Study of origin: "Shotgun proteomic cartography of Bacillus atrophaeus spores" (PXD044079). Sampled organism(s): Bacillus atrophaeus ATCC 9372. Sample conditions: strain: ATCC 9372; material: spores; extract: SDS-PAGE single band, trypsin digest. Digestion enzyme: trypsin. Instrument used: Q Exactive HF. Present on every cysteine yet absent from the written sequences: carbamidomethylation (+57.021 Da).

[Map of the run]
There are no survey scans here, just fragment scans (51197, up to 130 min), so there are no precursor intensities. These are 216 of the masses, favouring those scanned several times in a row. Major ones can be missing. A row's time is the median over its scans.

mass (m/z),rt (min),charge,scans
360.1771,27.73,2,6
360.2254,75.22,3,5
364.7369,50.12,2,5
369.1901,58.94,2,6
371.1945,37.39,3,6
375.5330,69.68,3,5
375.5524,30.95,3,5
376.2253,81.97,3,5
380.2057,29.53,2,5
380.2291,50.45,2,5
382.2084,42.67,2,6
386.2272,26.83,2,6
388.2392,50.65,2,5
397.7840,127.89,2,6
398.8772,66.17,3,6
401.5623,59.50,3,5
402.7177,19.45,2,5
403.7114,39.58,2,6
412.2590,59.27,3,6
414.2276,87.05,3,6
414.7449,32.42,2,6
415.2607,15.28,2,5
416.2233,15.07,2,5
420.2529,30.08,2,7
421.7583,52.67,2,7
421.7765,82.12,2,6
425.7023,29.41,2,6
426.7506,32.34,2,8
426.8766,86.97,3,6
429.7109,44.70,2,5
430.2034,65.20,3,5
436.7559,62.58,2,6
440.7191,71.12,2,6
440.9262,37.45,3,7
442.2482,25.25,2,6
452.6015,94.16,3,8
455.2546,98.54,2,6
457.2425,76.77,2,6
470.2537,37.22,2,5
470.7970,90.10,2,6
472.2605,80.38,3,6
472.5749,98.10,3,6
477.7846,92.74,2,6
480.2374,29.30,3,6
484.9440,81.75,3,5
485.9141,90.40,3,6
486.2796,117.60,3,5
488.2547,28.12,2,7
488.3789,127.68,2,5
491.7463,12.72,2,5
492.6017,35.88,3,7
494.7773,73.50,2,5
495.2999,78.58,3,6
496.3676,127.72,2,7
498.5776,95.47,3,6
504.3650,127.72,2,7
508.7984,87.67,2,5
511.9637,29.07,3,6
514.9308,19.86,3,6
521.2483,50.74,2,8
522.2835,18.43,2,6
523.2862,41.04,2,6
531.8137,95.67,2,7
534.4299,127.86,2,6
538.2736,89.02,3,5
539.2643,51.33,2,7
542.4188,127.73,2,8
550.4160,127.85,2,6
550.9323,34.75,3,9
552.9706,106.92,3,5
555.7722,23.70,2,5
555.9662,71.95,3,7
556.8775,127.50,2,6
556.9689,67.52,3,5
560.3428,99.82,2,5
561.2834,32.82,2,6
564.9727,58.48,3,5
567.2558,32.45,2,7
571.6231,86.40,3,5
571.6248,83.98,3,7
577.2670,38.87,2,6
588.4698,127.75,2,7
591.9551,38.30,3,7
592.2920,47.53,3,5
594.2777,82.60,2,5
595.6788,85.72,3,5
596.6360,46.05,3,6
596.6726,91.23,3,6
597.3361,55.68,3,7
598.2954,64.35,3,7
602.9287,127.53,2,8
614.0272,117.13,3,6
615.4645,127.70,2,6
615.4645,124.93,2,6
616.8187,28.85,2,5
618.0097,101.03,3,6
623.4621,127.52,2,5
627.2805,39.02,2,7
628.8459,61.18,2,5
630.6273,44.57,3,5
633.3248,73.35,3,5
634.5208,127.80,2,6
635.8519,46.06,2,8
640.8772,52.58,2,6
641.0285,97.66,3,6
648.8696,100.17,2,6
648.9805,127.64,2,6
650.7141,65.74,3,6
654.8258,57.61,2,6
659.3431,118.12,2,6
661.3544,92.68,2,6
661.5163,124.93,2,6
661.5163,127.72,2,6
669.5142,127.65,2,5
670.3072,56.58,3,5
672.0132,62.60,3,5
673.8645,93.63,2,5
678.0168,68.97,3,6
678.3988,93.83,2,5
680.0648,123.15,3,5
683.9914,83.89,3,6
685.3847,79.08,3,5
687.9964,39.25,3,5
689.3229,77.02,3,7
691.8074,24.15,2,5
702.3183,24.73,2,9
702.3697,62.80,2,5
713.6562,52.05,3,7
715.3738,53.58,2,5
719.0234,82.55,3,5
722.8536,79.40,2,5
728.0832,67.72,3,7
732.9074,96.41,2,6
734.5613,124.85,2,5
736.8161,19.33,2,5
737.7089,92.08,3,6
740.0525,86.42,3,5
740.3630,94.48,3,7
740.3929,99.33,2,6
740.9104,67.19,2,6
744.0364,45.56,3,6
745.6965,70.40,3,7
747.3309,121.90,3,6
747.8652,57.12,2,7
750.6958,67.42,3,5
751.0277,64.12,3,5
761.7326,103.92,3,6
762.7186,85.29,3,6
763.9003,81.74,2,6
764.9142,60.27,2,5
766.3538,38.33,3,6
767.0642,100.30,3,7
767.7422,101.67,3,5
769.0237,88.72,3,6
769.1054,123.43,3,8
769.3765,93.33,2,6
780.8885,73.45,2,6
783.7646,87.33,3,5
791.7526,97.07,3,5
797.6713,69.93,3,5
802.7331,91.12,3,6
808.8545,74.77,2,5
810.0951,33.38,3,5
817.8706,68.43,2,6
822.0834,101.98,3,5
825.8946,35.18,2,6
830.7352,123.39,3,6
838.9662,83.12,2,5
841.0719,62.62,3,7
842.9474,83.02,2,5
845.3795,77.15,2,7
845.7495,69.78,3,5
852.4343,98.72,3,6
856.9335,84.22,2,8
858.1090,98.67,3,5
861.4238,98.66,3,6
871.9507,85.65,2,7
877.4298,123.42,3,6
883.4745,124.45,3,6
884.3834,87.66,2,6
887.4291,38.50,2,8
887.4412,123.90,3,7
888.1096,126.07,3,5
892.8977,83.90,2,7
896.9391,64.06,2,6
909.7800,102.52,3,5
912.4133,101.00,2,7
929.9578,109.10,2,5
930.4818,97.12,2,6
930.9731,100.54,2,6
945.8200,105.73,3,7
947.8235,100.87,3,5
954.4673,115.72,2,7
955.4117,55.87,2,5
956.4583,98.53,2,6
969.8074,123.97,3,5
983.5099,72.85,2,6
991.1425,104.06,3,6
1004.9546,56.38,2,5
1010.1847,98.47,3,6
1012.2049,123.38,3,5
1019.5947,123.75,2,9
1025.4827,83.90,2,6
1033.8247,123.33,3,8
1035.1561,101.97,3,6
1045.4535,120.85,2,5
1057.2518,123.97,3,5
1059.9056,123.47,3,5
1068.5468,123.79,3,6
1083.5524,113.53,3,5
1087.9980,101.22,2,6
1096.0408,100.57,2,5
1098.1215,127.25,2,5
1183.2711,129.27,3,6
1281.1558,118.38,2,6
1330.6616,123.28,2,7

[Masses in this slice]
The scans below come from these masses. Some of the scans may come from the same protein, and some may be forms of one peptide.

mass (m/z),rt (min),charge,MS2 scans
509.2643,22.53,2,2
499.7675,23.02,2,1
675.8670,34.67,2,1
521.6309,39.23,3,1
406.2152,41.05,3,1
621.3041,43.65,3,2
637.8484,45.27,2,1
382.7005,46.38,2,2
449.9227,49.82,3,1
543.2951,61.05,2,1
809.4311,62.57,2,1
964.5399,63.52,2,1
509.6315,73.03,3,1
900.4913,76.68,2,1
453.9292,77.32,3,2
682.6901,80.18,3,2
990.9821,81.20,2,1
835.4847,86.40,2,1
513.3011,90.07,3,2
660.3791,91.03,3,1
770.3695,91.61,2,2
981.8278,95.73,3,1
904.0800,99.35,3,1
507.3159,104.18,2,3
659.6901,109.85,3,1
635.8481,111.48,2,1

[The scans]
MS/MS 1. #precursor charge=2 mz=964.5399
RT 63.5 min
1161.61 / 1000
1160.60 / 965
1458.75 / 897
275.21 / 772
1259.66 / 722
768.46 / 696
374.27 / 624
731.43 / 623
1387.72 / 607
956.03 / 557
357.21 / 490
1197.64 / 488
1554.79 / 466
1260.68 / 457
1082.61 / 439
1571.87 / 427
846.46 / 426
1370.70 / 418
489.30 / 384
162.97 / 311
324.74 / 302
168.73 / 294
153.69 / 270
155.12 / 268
Rank 1: KVEIAQVNTVDIEDVKK
ID confidence: 99%
From: Probable manganese-dependent inorganic pyrophosphatase (ppaC, A0ABM5M2X3)
Annotated peaks: 1161.61 = y10 M+1, 1160.60 = y10, 275.21 = y2, 1259.66 = y11, 768.46 = b7, 374.27 = y3, 731.43 = y6, 1387.72 = y12, 956.03 = prec-NH3++, 357.21 = b3, 1197.64 = b11, 1554.79 = b14, 1082.61 = b10, 1571.87 = y14, 846.46 = y7, 1370.70 = y12-NH3, 489.30 = y4

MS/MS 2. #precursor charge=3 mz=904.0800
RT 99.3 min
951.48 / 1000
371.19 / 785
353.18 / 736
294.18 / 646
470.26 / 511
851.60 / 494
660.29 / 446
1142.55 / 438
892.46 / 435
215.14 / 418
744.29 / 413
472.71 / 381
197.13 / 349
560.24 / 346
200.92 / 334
Rank 1: SLHEEPNHIM[Oxidation]NYYDPFDNALFK
ID confidence: 55%
From: Methionine aminopeptidase (map, A0ABN3Z8L6), if the peptide is right
Annotated peaks: 951.48 = y8, 294.18 = y2, 472.71 = b8++

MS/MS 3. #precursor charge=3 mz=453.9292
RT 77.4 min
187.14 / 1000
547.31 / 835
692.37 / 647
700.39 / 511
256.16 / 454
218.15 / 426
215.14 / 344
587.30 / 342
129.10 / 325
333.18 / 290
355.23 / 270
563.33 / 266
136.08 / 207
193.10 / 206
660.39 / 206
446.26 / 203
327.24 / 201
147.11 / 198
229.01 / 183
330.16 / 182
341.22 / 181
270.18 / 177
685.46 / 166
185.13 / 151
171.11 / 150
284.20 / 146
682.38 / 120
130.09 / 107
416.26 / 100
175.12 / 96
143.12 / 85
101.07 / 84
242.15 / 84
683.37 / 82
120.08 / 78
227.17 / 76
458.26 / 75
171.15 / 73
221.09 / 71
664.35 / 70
Rank 1: KTVEELITLDAK
ID confidence: 99%
From: Probable manganese-dependent inorganic pyrophosphatase (ppaC, A0ABM5M2X3)
Annotated peaks: 547.31 = y5, 700.39 = b6, 218.15 = y2, 587.30 = b5, 129.10 = y1-H2O, 333.18 = y3, 660.39 = y6, 446.26 = y4, 147.11 = y1, 330.16 = internal-TVE, 682.38 = b6-H2O, 130.09 = y1-NH3, 458.26 = b4

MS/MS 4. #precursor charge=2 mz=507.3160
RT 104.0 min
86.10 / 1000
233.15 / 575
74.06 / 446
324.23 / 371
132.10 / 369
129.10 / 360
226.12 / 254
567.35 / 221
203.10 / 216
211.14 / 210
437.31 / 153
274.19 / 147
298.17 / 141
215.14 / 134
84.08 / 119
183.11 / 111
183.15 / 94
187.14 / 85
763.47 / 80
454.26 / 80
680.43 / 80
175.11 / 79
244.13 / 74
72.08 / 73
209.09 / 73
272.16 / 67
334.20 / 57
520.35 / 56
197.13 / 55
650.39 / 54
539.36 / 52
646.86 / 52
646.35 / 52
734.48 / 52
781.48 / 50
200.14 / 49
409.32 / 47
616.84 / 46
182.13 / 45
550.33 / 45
Rank 1: DKPIILTTL
ID confidence: 98%
From: Methionine aminopeptidase (map, A0ABN3Z8L6)
Annotated peaks: 86.10 = immonium L/I, 233.15 = y2, 74.06 = immonium T, 324.23 = internal-PII, 132.10 = y1, 226.12 = b2-H2O, 567.35 = b5, 203.10 = internal-TT, 211.14 = internal-PI, 437.31 = internal-PIIL, 215.14 = y2-H2O, 84.08 = immonium K-NH3, 183.15 = internal-PI-CO, 763.47 = b7-H2O, 454.26 = b4, 680.43 = b6, 175.11 = internal-TT-CO, 244.13 = b2, 334.20 = y3, 781.48 = b7, 550.33 = b5-NH3

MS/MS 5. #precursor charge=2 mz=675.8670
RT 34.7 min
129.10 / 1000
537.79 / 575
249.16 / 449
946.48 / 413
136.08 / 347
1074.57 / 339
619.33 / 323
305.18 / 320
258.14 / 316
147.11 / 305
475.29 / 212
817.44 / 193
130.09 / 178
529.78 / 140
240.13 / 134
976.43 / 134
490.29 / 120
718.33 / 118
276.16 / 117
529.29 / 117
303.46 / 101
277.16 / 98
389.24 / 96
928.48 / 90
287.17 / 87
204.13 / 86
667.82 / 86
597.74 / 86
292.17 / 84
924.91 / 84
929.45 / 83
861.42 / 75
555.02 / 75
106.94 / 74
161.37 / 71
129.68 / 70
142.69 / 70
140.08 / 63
Rank 1: LYKENNVTIEK
ID confidence: 99%
From: Probable manganese-dependent inorganic pyrophosphatase (ppaC, A0ABM5M2X3)
Annotated peaks: 129.10 = y1-H2O, 537.79 = y9++, 249.16 = a2, 946.48 = y8, 136.08 = immonium Y, 1074.57 = y9, 619.33 = y10++, 258.14 = y2-H2O, 147.11 = y1, 817.44 = y7, 130.09 = y1-NH3, 529.78 = b9-NH3++, 490.29 = y4, 276.16 = y2, 529.29 = b9-H2O++, 277.16 = b2, 389.24 = y3, 928.48 = y8-H2O, 292.17 = internal-YK, 929.45 = y8-NH3

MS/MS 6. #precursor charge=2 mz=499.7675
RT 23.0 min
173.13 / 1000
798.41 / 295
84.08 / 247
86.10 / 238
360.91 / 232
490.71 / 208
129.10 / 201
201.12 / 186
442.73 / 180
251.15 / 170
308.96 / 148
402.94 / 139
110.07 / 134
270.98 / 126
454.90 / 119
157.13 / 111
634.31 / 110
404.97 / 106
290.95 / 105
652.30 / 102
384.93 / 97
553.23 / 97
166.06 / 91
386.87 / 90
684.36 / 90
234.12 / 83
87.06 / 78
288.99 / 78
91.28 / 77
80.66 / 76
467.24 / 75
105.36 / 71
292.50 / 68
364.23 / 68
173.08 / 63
Rank 1: SINSDVHVK
ID confidence: 90%
From: Thiamine/molybdopterin biosynthesis ThiF/MoeB-like protein (BATR1942_03495, A0ABN3Z9S9)
Annotated peaks: 173.13 = a2, 798.41 = y7, 84.08 = immonium K-NH3, 86.10 = immonium L/I, 129.10 = y1-H2O, 201.12 = b2, 110.07 = immonium H, 684.36 = y6, 87.06 = immonium N

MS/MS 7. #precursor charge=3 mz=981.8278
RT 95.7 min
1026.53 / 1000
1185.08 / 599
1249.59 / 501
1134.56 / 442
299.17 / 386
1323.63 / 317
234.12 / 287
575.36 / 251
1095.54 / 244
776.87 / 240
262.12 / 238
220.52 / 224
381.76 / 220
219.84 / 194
Rank 1: IANFETSEPVYYRAEPVGCTATILNK
ID confidence: 60%
From: Probable manganese-dependent inorganic pyrophosphatase (ppaC, A0ABM5M2X3), if the peptide is right
Annotated peaks: 1026.53 = y18++, 1185.08 = y21++, 1249.59 = y22++, 1134.56 = y20++, 299.17 = b3, 234.12 = internal-NF-CO, 776.87 = b13-H2O++, 262.12 = internal-NF

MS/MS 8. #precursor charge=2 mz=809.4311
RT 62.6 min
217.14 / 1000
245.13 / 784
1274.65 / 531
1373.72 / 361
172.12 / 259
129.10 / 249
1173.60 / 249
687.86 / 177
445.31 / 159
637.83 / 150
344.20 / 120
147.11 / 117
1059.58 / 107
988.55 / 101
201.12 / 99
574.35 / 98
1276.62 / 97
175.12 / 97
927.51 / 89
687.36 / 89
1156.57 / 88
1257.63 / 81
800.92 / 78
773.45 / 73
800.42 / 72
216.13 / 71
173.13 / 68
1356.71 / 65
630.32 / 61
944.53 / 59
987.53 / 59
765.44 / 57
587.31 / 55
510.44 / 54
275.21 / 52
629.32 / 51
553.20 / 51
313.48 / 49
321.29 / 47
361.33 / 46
Rank 1: MIVTNDQELEGLKK
ID confidence: 99%
From: Methionine aminopeptidase (map, A0ABN3Z8L6)
Annotated peaks: 217.14 = a2, 245.13 = b2, 1274.65 = y11, 1373.72 = y12, 129.10 = y1-H2O, 1173.60 = y10, 445.31 = y4, 637.83 = y11++, 344.20 = b3, 147.11 = y1, 1059.58 = y9, 201.12 = internal-VT, 574.35 = y5, 927.51 = y8-NH3, 687.36 = y12++, 1156.57 = y10-NH3, 1257.63 = y11-NH3, 800.92 = prec-NH3++, 800.42 = prec-H2O++, 173.13 = internal-VT-CO, 1356.71 = y12-NH3, 944.53 = y8, 587.31 = y10++, 275.21 = y2, 629.32 = y11-NH3++

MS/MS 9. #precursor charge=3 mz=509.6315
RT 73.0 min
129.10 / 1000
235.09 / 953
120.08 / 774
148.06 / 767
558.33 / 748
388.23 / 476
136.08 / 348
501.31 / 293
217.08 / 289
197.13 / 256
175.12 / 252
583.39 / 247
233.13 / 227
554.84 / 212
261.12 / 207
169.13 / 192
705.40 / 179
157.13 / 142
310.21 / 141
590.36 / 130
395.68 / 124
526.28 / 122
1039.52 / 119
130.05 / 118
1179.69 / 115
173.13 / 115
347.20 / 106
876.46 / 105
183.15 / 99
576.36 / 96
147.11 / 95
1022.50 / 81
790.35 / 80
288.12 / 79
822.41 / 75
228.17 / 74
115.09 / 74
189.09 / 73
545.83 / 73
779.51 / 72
Rank 1: KKQVVPVLTDAISE
ID confidence: 99%
From: Probable manganese-dependent inorganic pyrophosphatase (ppaC, A0ABM5M2X3)
Annotated peaks: 129.10 = b2++, 235.09 = y2, 148.06 = y1, 217.08 = y2-H2O, 197.13 = internal-VP, 583.39 = b5, 554.84 = b10++, 169.13 = internal-VP-CO, 310.21 = internal-PVL, 590.36 = b11++, 526.28 = internal-PVLTD, 130.05 = y1-H2O, 1179.69 = b11, 288.12 = internal-TDA, 545.83 = b10-H2O++, 779.51 = b7
Probably co-isolated: VKPYYGNFGINVR/3 at m/z 509.61, with 175.12 = y1, 228.17 = b2, 388.23 = y3, 501.31 = y4, 558.33 = y5, 705.40 = y6, 822.41 = b7, 876.46 = y8, 1039.52 = y9

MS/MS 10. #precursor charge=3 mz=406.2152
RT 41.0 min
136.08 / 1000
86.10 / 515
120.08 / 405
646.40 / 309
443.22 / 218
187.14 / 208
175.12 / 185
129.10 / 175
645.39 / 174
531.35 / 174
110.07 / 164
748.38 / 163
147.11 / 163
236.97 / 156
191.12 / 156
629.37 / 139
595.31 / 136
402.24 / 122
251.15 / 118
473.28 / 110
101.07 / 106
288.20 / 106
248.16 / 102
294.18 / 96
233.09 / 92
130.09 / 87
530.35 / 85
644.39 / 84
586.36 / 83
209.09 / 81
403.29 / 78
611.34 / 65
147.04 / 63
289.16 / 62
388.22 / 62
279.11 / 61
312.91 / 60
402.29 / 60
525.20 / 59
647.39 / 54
Rank 1: AFIHGTNDITK
ID confidence: 90%
From: Thiamine/molybdopterin biosynthesis ThiF/MoeB-like protein (BATR1942_03495, A0ABN3Z9S9)
Annotated peaks: 86.10 = immonium L/I, 120.08 = immonium F, 443.22 = y8++, 129.10 = y1-H2O, 110.07 = immonium H, 748.38 = y7, 147.11 = y1, 191.12 = a2, 248.16 = y2, 130.09 = y1-NH3

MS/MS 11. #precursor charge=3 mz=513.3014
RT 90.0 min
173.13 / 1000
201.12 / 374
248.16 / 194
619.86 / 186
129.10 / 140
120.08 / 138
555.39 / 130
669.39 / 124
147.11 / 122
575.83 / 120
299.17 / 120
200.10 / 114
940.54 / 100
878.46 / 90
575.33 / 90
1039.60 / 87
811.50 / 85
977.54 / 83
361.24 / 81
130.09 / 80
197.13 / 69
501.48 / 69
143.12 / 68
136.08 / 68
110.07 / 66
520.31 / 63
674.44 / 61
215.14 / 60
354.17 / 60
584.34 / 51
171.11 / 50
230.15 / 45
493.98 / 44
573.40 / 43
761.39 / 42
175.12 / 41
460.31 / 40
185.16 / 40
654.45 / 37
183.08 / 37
Rank 1: SLVAQVEHTIVITK
ID confidence: 99%
From: Methionine aminopeptidase (map, A0ABN3Z8L6)
Annotated peaks: 173.13 = a2, 201.12 = b2, 248.16 = y2, 619.86 = y11++, 129.10 = y1-H2O, 555.39 = y5-H2O, 669.39 = y12++, 147.11 = y1, 575.83 = y10-NH3++, 299.17 = internal-VAQ, 200.10 = internal-AQ, 940.54 = y8, 575.33 = y10-H2O++, 1039.60 = y9, 811.50 = y7, 361.24 = y3, 130.09 = y1-NH3, 197.13 = internal-TI-H2O, 143.12 = internal-VA-CO, 110.07 = immonium H, 520.31 = y9++, 674.44 = y6, 215.14 = internal-TI, 584.34 = y10++, 171.11 = internal-VA, 230.15 = y2-H2O, 573.40 = y5, 460.31 = y4

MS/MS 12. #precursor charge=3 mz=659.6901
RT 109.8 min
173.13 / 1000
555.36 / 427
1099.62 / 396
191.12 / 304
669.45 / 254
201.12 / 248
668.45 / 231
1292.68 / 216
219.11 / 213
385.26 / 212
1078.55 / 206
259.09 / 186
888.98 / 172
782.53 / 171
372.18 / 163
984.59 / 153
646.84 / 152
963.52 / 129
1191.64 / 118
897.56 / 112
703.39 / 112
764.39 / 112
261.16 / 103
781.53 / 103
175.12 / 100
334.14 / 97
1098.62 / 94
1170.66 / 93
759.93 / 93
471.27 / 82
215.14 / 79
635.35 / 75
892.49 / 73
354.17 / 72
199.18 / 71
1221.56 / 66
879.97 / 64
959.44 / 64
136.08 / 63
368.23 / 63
Rank 1: TVEELITLDAKEFNLGGK
ID confidence: 99%
From: Probable manganese-dependent inorganic pyrophosphatase (ppaC, A0ABM5M2X3)
Annotated peaks: 173.13 = a2, 201.12 = b2, 1292.68 = y12, 1078.55 = y10, 259.09 = internal-EE, 888.98 = y16++, 372.18 = internal-EEL, 646.84 = y12++, 963.52 = y9, 1191.64 = y11, 703.39 = y13++, 764.39 = y7, 261.16 = y3, 759.93 = y14++, 215.14 = internal-IT, 635.35 = y6, 892.49 = y8, 354.17 = internal-EEL-H2O, 879.97 = y16-H2O++
Probably co-isolated: FADSDLIGLPIR/2 at m/z 658.86, with 175.12 = y1, 219.11 = b2, 334.14 = b3, 385.26 = y3, 555.36 = y5, 668.45 = y6, 781.53 = y7, 1098.62 = y10

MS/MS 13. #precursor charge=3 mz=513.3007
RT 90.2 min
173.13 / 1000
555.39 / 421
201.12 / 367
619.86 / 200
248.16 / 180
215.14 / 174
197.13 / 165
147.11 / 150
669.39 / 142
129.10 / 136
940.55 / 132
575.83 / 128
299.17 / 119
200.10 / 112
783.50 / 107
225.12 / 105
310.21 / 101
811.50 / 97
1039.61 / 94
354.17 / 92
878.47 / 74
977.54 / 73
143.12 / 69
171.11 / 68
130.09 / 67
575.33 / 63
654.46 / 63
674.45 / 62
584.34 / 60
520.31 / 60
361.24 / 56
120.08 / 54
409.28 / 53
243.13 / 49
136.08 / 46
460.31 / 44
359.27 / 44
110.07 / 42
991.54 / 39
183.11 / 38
The same precursor as scan 11 and at about the same time. The peaks in common include that scan's y6, y7, y8, y9, y9++, y10++, y11++ and y12++.
Rank 1: SLVAQVEHTIVITK
ID confidence: 90%
From: Methionine aminopeptidase (map, A0ABN3Z8L6)
Annotated peaks: 173.13 = a2, 555.39 = y5-H2O, 201.12 = b2, 619.86 = y11++, 248.16 = y2, 215.14 = internal-TI, 197.13 = internal-TI-H2O, 147.11 = y1, 669.39 = y12++, 129.10 = y1-H2O, 940.55 = y8, 575.83 = y10-NH3++, 299.17 = internal-VAQ, 200.10 = internal-AQ, 811.50 = y7, 1039.61 = y9, 143.12 = internal-VA-CO, 171.11 = internal-VA, 130.09 = y1-NH3, 575.33 = y10-H2O++, 674.45 = y6, 584.34 = y10++, 520.31 = y9++, 361.24 = y3, 460.31 = y4, 110.07 = immonium H, 183.11 = b2-H2O

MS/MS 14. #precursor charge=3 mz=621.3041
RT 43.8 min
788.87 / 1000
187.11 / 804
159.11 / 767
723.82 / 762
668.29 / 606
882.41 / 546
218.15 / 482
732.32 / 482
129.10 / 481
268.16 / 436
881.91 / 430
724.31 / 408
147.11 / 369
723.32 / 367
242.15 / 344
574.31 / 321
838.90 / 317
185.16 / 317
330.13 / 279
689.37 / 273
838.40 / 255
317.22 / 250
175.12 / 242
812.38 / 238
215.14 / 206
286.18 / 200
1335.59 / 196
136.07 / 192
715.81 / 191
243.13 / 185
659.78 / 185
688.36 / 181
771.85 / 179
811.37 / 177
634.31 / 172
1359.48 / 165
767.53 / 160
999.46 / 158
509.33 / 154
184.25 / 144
Rank 1: VSVLQNCEQDKDEVAK
ID confidence: 99%
From: RNA-binding protein (BATR1942_11145, A0ABM5LZD7)
Annotated peaks: 788.87 = y13++, 187.11 = b2, 159.11 = y3++, 723.82 = y12-NH3++, 668.29 = y11++, 882.41 = y15++ M+1, 218.15 = y2, 732.32 = y12++, 129.10 = y1-H2O, 268.16 = b3-H2O, 881.91 = y15++, 147.11 = y1, 723.32 = y12-H2O++, 242.15 = internal-LQ, 838.90 = y14++ M+1, 689.37 = y6, 838.40 = y14++, 317.22 = y3, 286.18 = b3, 1335.59 = y11, 659.78 = y11-NH3++

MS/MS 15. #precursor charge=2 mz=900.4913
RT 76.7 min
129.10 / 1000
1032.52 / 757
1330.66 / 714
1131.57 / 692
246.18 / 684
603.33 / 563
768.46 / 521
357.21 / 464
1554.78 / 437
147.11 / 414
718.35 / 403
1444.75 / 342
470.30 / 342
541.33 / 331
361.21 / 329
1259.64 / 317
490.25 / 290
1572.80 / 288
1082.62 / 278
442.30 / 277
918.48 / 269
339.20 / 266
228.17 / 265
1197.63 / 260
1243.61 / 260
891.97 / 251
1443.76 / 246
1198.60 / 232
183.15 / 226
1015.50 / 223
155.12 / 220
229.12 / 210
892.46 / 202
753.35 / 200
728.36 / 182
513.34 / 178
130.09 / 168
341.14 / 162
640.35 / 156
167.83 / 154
Against scan 1, the neutral mass is about 128.10 Da lighter. Shared peaks include scan 1's b3, b7, b10, b11 and b14. Moved by the same mass: scan 1's y2 to 147.11 (y1 here), y3 to 246.18 (y2 here), y4 to 361.21 (y3 here), y6 to 603.33 (y5 here), y7 to 718.35 (y6 here).
Rank 1: KVEIAQVNTVDIEDVK
ID confidence: 99%
From: Probable manganese-dependent inorganic pyrophosphatase (ppaC, A0ABM5M2X3)
Annotated peaks: 129.10 = y1-H2O, 1032.52 = y9, 1330.66 = y12, 1131.57 = y10, 246.18 = y2, 603.33 = y5, 768.46 = b7, 357.21 = b3, 1554.78 = b14, 147.11 = y1, 718.35 = y6, 1444.75 = y13 M+1, 470.30 = b4, 541.33 = b5, 361.21 = y3, 1259.64 = y11, 490.25 = y4, 1572.80 = y14, 1082.62 = b10, 442.30 = a4, 918.48 = y8, 339.20 = b3-H2O, 228.17 = b2, 1197.63 = b11, 891.97 = prec-NH3++, 1443.76 = y13, 1015.50 = y9-NH3, 229.12 = internal-VE, 513.34 = a5, 130.09 = y1-NH3

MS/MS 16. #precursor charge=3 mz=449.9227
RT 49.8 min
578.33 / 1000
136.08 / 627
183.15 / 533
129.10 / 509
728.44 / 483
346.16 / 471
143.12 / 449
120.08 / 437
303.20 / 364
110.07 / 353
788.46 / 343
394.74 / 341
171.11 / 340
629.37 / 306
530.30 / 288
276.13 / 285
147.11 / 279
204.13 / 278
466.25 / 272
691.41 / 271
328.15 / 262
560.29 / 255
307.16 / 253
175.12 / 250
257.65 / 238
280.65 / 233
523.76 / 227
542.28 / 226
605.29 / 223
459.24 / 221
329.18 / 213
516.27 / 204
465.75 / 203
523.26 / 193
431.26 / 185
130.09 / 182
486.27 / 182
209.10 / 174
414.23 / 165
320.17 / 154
Rank 1: AHHLTPIFQVGK
ID confidence: 99%
From: RNA-binding protein (BATR1942_11145, A0ABM5LZD7)
Annotated peaks: 578.33 = y5, 129.10 = y1-H2O, 346.16 = b3, 120.08 = immonium F, 303.20 = y3, 110.07 = immonium H, 788.46 = y7, 394.74 = y7++, 276.13 = internal-FQ, 147.11 = y1, 204.13 = y2, 691.41 = y6, 328.15 = b3-H2O, 560.29 = b5, 280.65 = b5++, 542.28 = b5-H2O, 459.24 = b4, 329.18 = b6++, 431.26 = y4, 130.09 = y1-NH3, 486.27 = internal-PIFQ, 209.10 = b2, 414.23 = y4-NH3, 320.17 = b6-H2O++

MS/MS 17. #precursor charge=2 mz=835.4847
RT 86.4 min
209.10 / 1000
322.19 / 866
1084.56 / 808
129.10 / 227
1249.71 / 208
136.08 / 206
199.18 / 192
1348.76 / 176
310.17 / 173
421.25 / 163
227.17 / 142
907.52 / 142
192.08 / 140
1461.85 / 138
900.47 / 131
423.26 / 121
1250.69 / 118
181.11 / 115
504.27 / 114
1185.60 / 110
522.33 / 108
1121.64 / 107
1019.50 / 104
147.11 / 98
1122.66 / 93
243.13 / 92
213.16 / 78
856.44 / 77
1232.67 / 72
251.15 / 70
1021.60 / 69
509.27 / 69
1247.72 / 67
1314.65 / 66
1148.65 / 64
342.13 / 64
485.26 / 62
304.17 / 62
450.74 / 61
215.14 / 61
Rank 1: AHLVQTIGNTIVLYK
ID confidence: 99%
From: RNA-binding protein (BATR1942_11145, A0ABM5LZD7)
Annotated peaks: 209.10 = b2, 322.19 = b3, 129.10 = y1-H2O, 1249.71 = y11, 136.08 = immonium Y, 1348.76 = y12, 310.17 = y2, 421.25 = b4, 907.52 = y8, 1461.85 = y13, 423.26 = y3, 181.11 = a2, 522.33 = y4, 1121.64 = y10, 147.11 = y1, 213.16 = internal-LV, 1232.67 = y11-NH3, 251.15 = internal-HL, 509.27 = b10-H2O++, 1247.72 = b12, 1148.65 = b11, 304.17 = b3-H2O, 215.14 = internal-TI
Probably co-isolated: LLEETPSPALDSEIR/2 at m/z 835.44, with 227.17 = b2, 485.26 = b4, 504.27 = y4, 900.47 = y8, 1084.56 = y10, 1185.60 = y11, 1314.65 = y12

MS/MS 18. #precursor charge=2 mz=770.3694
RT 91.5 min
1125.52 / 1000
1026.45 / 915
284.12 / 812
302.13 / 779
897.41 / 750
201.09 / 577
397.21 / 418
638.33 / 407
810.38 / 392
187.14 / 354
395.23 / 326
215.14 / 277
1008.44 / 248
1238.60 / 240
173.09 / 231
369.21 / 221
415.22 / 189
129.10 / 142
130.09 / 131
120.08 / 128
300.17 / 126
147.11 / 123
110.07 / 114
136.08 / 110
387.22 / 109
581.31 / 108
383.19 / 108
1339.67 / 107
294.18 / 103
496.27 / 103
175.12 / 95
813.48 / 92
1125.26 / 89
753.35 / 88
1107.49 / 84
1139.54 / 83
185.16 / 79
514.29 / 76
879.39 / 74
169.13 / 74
Rank 1: AETIVESGDGWTFK
ID confidence: 99%
From: Methionine aminopeptidase (map, A0ABN3Z8L6)
Annotated peaks: 1125.52 = y10, 1026.45 = y9, 284.12 = b3-H2O, 302.13 = b3, 897.41 = y8, 201.09 = b2, 397.21 = b4-H2O, 638.33 = y5, 810.38 = y7, 187.14 = internal-TI-CO, 395.23 = y3, 215.14 = internal-TI, 1008.44 = y9-H2O, 1238.60 = y11, 173.09 = a2, 415.22 = b4, 129.10 = y1-H2O, 130.09 = y1-NH3, 120.08 = immonium F, 147.11 = y1, 387.22 = a4, 581.31 = y4, 294.18 = y2, 496.27 = b5-H2O, 753.35 = y6, 514.29 = b5, 879.39 = y8-H2O

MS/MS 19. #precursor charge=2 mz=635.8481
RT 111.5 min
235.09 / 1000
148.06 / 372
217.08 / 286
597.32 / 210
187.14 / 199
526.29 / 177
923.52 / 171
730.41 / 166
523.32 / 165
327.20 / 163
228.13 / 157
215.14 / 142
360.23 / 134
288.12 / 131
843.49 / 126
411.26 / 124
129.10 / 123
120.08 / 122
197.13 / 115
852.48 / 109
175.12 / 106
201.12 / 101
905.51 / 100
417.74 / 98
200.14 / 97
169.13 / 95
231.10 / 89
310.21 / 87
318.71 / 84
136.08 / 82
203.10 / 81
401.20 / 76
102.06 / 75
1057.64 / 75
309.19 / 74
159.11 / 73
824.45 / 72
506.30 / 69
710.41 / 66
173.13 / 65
Relative to scan 9, the neutral mass is about 256.19 Da lighter. The peaks in common include that scan's y1 and y2. Shifted by that mass: that scan's b5 to 327.20 (b3 here), b7 to 523.32 (b5 here), b11 to 923.52 (b9 here).
Rank 1: QVVPVLTDAISE
ID confidence: 99%
From: Probable manganese-dependent inorganic pyrophosphatase (ppaC, A0ABM5M2X3)
Annotated peaks: 235.09 = y2, 148.06 = y1, 217.08 = y2-H2O, 597.32 = internal-PVLTDA, 187.14 = internal-LT-CO, 526.29 = internal-PVLTD, 923.52 = b9, 523.32 = b5, 327.20 = b3, 228.13 = b2, 215.14 = internal-LT, 288.12 = internal-TDA, 411.26 = internal-PVLT, 197.13 = internal-VP, 852.48 = b8, 201.12 = internal-IS, 905.51 = b9-H2O, 200.14 = a2, 169.13 = internal-VP-CO, 310.21 = internal-PVL, 401.20 = y4-H2O, 102.06 = immonium E, 309.19 = b3-H2O, 506.30 = b5-NH3, 173.13 = internal-IS-CO

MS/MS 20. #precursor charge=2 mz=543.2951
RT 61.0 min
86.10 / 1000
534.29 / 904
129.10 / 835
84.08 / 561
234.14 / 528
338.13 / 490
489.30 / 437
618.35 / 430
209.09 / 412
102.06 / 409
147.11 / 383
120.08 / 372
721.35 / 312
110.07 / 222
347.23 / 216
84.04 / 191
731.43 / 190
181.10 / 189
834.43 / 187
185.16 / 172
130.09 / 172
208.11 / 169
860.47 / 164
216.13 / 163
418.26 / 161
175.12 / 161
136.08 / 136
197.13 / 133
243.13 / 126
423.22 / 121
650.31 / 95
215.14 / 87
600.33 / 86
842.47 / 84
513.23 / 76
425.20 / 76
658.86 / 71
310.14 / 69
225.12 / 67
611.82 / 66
Rank 1: QPELEAALSK
ID confidence: 99%
From: Probable manganese-dependent inorganic pyrophosphatase (ppaC, A0ABM5M2X3)
Annotated peaks: 86.10 = immonium L/I, 534.29 = prec-H2O++, 129.10 = y1-H2O, 84.08 = immonium K-NH3, 234.14 = y2, 338.13 = b3-NH3, 489.30 = y5, 618.35 = y6, 209.09 = b2-NH3, 102.06 = immonium E, 147.11 = y1, 721.35 = b7-H2O, 347.23 = y3, 84.04 = immonium E-H2O, 731.43 = y7, 834.43 = b8-H2O, 130.09 = y1-NH3, 208.11 = b2-H2O, 860.47 = y8, 216.13 = y2-H2O, 418.26 = y4, 243.13 = internal-EL, 650.31 = b6-H2O, 215.14 = internal-EL-CO, 600.33 = y6-H2O, 842.47 = y8-H2O, 225.12 = internal-EL-H2O

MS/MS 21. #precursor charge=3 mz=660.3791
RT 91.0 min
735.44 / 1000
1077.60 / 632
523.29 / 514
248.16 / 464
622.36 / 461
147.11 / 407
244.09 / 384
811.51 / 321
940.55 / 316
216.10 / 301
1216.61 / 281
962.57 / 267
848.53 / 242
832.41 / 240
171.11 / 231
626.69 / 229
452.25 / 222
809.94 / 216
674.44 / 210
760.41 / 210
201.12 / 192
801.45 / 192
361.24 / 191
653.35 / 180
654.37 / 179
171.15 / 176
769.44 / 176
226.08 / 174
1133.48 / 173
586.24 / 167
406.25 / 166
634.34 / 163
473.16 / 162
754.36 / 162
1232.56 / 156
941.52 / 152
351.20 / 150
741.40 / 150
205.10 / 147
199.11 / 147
Against scan 11, the neutral mass is about 441.23 Da heavier. Shared peaks include that scan's y1, y2, y3, y6, y7 and y8.
Rank 1: TPDKSLVAQVEHTIVITK
ID confidence: 99%
From: Methionine aminopeptidase (map, A0ABN3Z8L6)
Annotated peaks: 248.16 = y2, 147.11 = y1, 811.51 = y7, 940.55 = y8, 171.11 = a2, 626.69 = y17+++, 809.94 = b15++, 674.44 = y6, 760.41 = b14++, 361.24 = y3, 653.35 = b12++, 654.37 = prec-H2O+++, 769.44 = y14++, 406.25 = y7++, 741.40 = b7, 199.11 = b2

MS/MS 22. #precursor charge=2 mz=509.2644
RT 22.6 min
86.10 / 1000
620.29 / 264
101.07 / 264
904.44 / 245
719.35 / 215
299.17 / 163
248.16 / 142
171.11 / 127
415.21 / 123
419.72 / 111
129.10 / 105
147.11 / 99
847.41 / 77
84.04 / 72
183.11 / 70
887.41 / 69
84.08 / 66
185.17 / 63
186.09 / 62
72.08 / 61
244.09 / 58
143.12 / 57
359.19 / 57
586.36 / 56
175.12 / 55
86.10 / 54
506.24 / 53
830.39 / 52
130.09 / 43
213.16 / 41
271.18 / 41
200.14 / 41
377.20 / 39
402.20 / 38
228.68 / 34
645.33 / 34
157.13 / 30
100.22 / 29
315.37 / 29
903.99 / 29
Rank 1: LGQVNEETK
ID confidence: 99%
From: Probable manganese-dependent inorganic pyrophosphatase (ppaC, A0ABM5M2X3)
Annotated peaks: 86.10 = immonium L/I, 620.29 = y5, 101.07 = immonium Q, 904.44 = y8, 719.35 = y6, 299.17 = b3, 248.16 = y2, 171.11 = b2, 415.21 = y7-H2O++, 129.10 = y1-H2O, 147.11 = y1, 847.41 = y7, 84.04 = immonium E-H2O, 887.41 = y8-NH3, 84.08 = immonium K-NH3, 186.09 = internal-GQ, 72.08 = immonium V, 244.09 = internal-NE, 143.12 = a2, 359.19 = y3-H2O, 506.24 = y4, 830.39 = y7-NH3, 130.09 = y1-NH3, 271.18 = a3, 377.20 = y3

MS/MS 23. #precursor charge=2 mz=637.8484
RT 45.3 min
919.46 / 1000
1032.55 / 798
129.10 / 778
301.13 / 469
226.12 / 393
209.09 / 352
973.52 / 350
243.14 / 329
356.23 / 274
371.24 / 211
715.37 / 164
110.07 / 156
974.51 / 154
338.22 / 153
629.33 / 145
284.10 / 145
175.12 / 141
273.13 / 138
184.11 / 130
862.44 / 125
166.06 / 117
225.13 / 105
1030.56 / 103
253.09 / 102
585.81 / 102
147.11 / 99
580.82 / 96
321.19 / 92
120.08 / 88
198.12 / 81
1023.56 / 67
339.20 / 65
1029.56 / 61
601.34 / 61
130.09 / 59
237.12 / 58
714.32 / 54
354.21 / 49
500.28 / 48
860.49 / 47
Rank 1: NKLGFNTEPVR
ID confidence: 99%
From: Probable manganese-dependent inorganic pyrophosphatase (ppaC, A0ABM5M2X3)
Annotated peaks: 919.46 = y8, 1032.55 = y9, 226.12 = b2-NH3, 243.14 = b2, 356.23 = b3, 371.24 = y3, 715.37 = y6, 338.22 = b3-H2O, 629.33 = prec-NH3++, 175.12 = y1, 862.44 = y7, 225.13 = b2-H2O, 580.82 = y10++, 120.08 = immonium F, 339.20 = b3-NH3, 601.34 = y5, 354.21 = y3-NH3, 500.28 = y4

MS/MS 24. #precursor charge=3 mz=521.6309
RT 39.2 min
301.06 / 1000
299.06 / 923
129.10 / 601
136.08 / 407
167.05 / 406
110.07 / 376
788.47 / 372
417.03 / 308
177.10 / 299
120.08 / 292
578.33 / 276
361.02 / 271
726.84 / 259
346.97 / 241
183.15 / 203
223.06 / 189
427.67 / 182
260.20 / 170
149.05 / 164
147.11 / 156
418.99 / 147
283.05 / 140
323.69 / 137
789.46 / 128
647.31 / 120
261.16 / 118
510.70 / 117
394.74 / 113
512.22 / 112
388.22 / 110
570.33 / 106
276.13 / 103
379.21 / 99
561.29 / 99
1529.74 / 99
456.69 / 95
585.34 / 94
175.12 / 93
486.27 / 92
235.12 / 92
Relative to scan 16, the neutral mass is about 215.12 Da heavier. Shared peaks include scan 16's y1, y5, y7 and y7++. Shifted by that mass, divided by the ion's charge: scan 16's b3 to 561.29 (b5 here), b5++ to 388.22 (b7++ here).
Rank 1: SKAHHLTPIFQVGK
ID confidence: 90%
From: RNA-binding protein (BATR1942_11145, A0ABM5LZD7)
Annotated peaks: 129.10 = y1-H2O, 110.07 = immonium H, 788.47 = y7, 120.08 = immonium F, 578.33 = y5, 147.11 = y1, 394.74 = y7++, 388.22 = b7++, 570.33 = y10++, 379.21 = b7-H2O++, 561.29 = b5, 585.34 = internal-PIFQV

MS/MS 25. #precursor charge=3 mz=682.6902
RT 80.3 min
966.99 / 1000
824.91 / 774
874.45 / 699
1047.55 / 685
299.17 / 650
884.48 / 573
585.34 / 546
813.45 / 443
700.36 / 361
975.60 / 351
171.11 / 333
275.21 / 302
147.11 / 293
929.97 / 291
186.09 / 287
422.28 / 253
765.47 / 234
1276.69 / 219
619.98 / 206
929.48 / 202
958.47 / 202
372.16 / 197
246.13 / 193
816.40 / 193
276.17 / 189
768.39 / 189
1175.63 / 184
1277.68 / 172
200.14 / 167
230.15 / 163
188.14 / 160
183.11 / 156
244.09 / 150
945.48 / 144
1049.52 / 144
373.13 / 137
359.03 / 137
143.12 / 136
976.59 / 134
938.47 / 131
Compared with scan 22, the neutral mass is about 1028.53 Da heavier. Recurring here: scan 22's b2, b3 and y1. Shifted by that mass: scan 22's y2 to 1276.69 (y10 here).
Rank 1: LGQVNEETKYALDYFKK
ID confidence: 99%
From: Probable manganese-dependent inorganic pyrophosphatase (ppaC, A0ABM5M2X3)
Annotated peaks: 966.99 = y16++, 824.91 = y13++, 874.45 = y14++, 1047.55 = y8, 299.17 = b3, 884.48 = y7, 585.34 = y4, 813.45 = y6, 700.36 = y5, 171.11 = b2, 275.21 = y2, 147.11 = y1, 929.97 = y15-NH3++, 186.09 = internal-GQ, 422.28 = y3, 1276.69 = y10, 929.48 = y15-H2O++, 958.47 = y16-NH3++, 816.40 = y13-NH3++, 276.17 = internal-FK, 230.15 = internal-TK, 244.09 = internal-NE, 373.13 = internal-NEE, 143.12 = a2, 938.47 = y15++

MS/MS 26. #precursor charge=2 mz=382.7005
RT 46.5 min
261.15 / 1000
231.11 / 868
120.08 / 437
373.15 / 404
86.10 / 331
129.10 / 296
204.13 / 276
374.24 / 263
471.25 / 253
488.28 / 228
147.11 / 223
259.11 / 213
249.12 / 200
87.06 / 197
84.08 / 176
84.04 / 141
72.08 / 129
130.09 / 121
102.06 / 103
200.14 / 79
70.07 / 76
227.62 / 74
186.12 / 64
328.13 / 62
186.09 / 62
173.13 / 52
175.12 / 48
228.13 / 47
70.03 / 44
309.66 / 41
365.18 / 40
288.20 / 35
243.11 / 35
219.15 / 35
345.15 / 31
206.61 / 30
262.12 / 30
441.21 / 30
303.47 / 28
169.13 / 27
Rank 1: EFNLGGK
ID confidence: 99%
From: Probable manganese-dependent inorganic pyrophosphatase (ppaC, A0ABM5M2X3)
Annotated peaks: 261.15 = y3, 120.08 = immonium F, 373.15 = b3-H2O, 86.10 = immonium L/I, 129.10 = y1-H2O, 204.13 = y2, 374.24 = y4, 471.25 = y5-NH3, 488.28 = y5, 147.11 = y1, 259.11 = b2-H2O, 249.12 = a2, 87.06 = immonium N, 84.08 = immonium K-NH3, 84.04 = immonium E-H2O, 130.09 = y1-NH3, 102.06 = a1, 200.14 = internal-NL-CO, 186.12 = y2-H2O, 228.13 = internal-NL, 309.66 = y6-NH3++

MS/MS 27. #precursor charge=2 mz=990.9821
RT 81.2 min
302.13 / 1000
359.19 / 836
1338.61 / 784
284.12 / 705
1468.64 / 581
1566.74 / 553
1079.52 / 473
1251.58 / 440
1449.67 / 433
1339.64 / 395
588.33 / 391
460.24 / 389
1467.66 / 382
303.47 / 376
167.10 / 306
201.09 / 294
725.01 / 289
Compared with scan 18, the neutral mass is about 441.23 Da heavier. The peaks in common include that scan's b2 and b3. Shifted by that mass: that scan's y1 to 588.33 (y5 here), y7 to 1251.58 (y11 here), y8 to 1338.61 (y12 here), y9 to 1467.66 (y13 here), y10 to 1566.74 (y14 here).
Rank 1: AETIVESGDGWTFKTPDK
ID confidence: 99%
From: Methionine aminopeptidase (map, A0ABN3Z8L6)
Annotated peaks: 302.13 = b3, 359.19 = y3, 1338.61 = y12, 284.12 = b3-H2O, 1566.74 = y14, 1251.58 = y11, 1449.67 = y13-H2O, 588.33 = y5, 460.24 = y4, 1467.66 = y13, 201.09 = b2

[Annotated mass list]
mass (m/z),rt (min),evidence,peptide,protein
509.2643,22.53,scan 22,LGQVNEETK,ppaC
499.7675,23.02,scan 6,SINSDVHVK,Thiamine/molybdopterin biosynthesis ThiF/MoeB-like protein (A0ABN3Z9S9)
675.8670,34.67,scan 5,LYKENNVTIEK,ppaC
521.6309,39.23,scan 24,SKAHHLTPIFQVGK,RNA-binding protein (A0ABM5LZD7)
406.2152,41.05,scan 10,AFIHGTNDITK,Thiamine/molybdopterin biosynthesis ThiF/MoeB-like protein (A0ABN3Z9S9)
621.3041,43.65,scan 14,VSVLQNCEQDKDEVAK,RNA-binding protein (A0ABM5LZD7)
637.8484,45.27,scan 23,NKLGFNTEPVR,ppaC
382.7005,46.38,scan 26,EFNLGGK,ppaC
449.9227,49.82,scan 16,AHHLTPIFQVGK,RNA-binding protein (A0ABM5LZD7)
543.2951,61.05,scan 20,QPELEAALSK,ppaC
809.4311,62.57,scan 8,MIVTNDQELEGLKK,map
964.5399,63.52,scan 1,KVEIAQVNTVDIEDVKK,ppaC
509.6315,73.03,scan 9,KKQVVPVLTDAISE,ppaC
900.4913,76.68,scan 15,KVEIAQVNTVDIEDVK,ppaC
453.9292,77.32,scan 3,KTVEELITLDAK,ppaC
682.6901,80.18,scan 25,LGQVNEETKYALDYFKK,ppaC
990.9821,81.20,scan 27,AETIVESGDGWTFKTPDK,map
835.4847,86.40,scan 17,AHLVQTIGNTIVLYK,RNA-binding protein (A0ABM5LZD7)
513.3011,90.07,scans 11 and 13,SLVAQVEHTIVITK,map
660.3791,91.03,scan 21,TPDKSLVAQVEHTIVITK,map
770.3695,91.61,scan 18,AETIVESGDGWTFK,map
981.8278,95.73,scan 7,IANFETSEPVYYRAEPVGCTATILNK (uncertain),"ppaC, if the peptide is right"
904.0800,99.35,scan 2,SLHEEPNHIM[Oxidation]NYYDPFDNALFK (uncertain),"map, if the peptide is right"
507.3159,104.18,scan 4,DKPIILTTL,map
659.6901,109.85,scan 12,TVEELITLDAKEFNLGGK,ppaC
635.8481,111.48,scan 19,QVVPVLTDAISE,ppaC

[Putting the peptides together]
- Scans 1, 3, 5, 9, 12, 15, 19, 20, 22, 23, 25 and 26: 12 peptides of Probable manganese-dependent inorganic pyrophosphatase (ppaC, A0ABM5M2X3). These scans cover residues 28-55, 126-136, 194-229, 231-240 and 296-309 of its 309 residues. Scan 7 may belong here too.
- Scans 4, 8, 11, 13, 18, 21 and 27: 6 peptides of Methionine aminopeptidase (map, A0ABN3Z8L6). These scans cover residues 1-14 and 209-249 of its 249 residues. Scan 2 may belong here too.
- Scans 6 and 10: 2 peptides of Thiamine/molybdopterin biosynthesis ThiF/MoeB-like protein (BATR1942_03495, A0ABN3Z9S9). These scans cover residues 91-99 and 316-326 of its 336 residues.
- Scans 14, 16, 17 and 24: 4 peptides of RNA-binding protein (BATR1942_11145, A0ABM5LZD7). These scans cover residues 12-25, 48-63 and 71-85 of its 96 residues.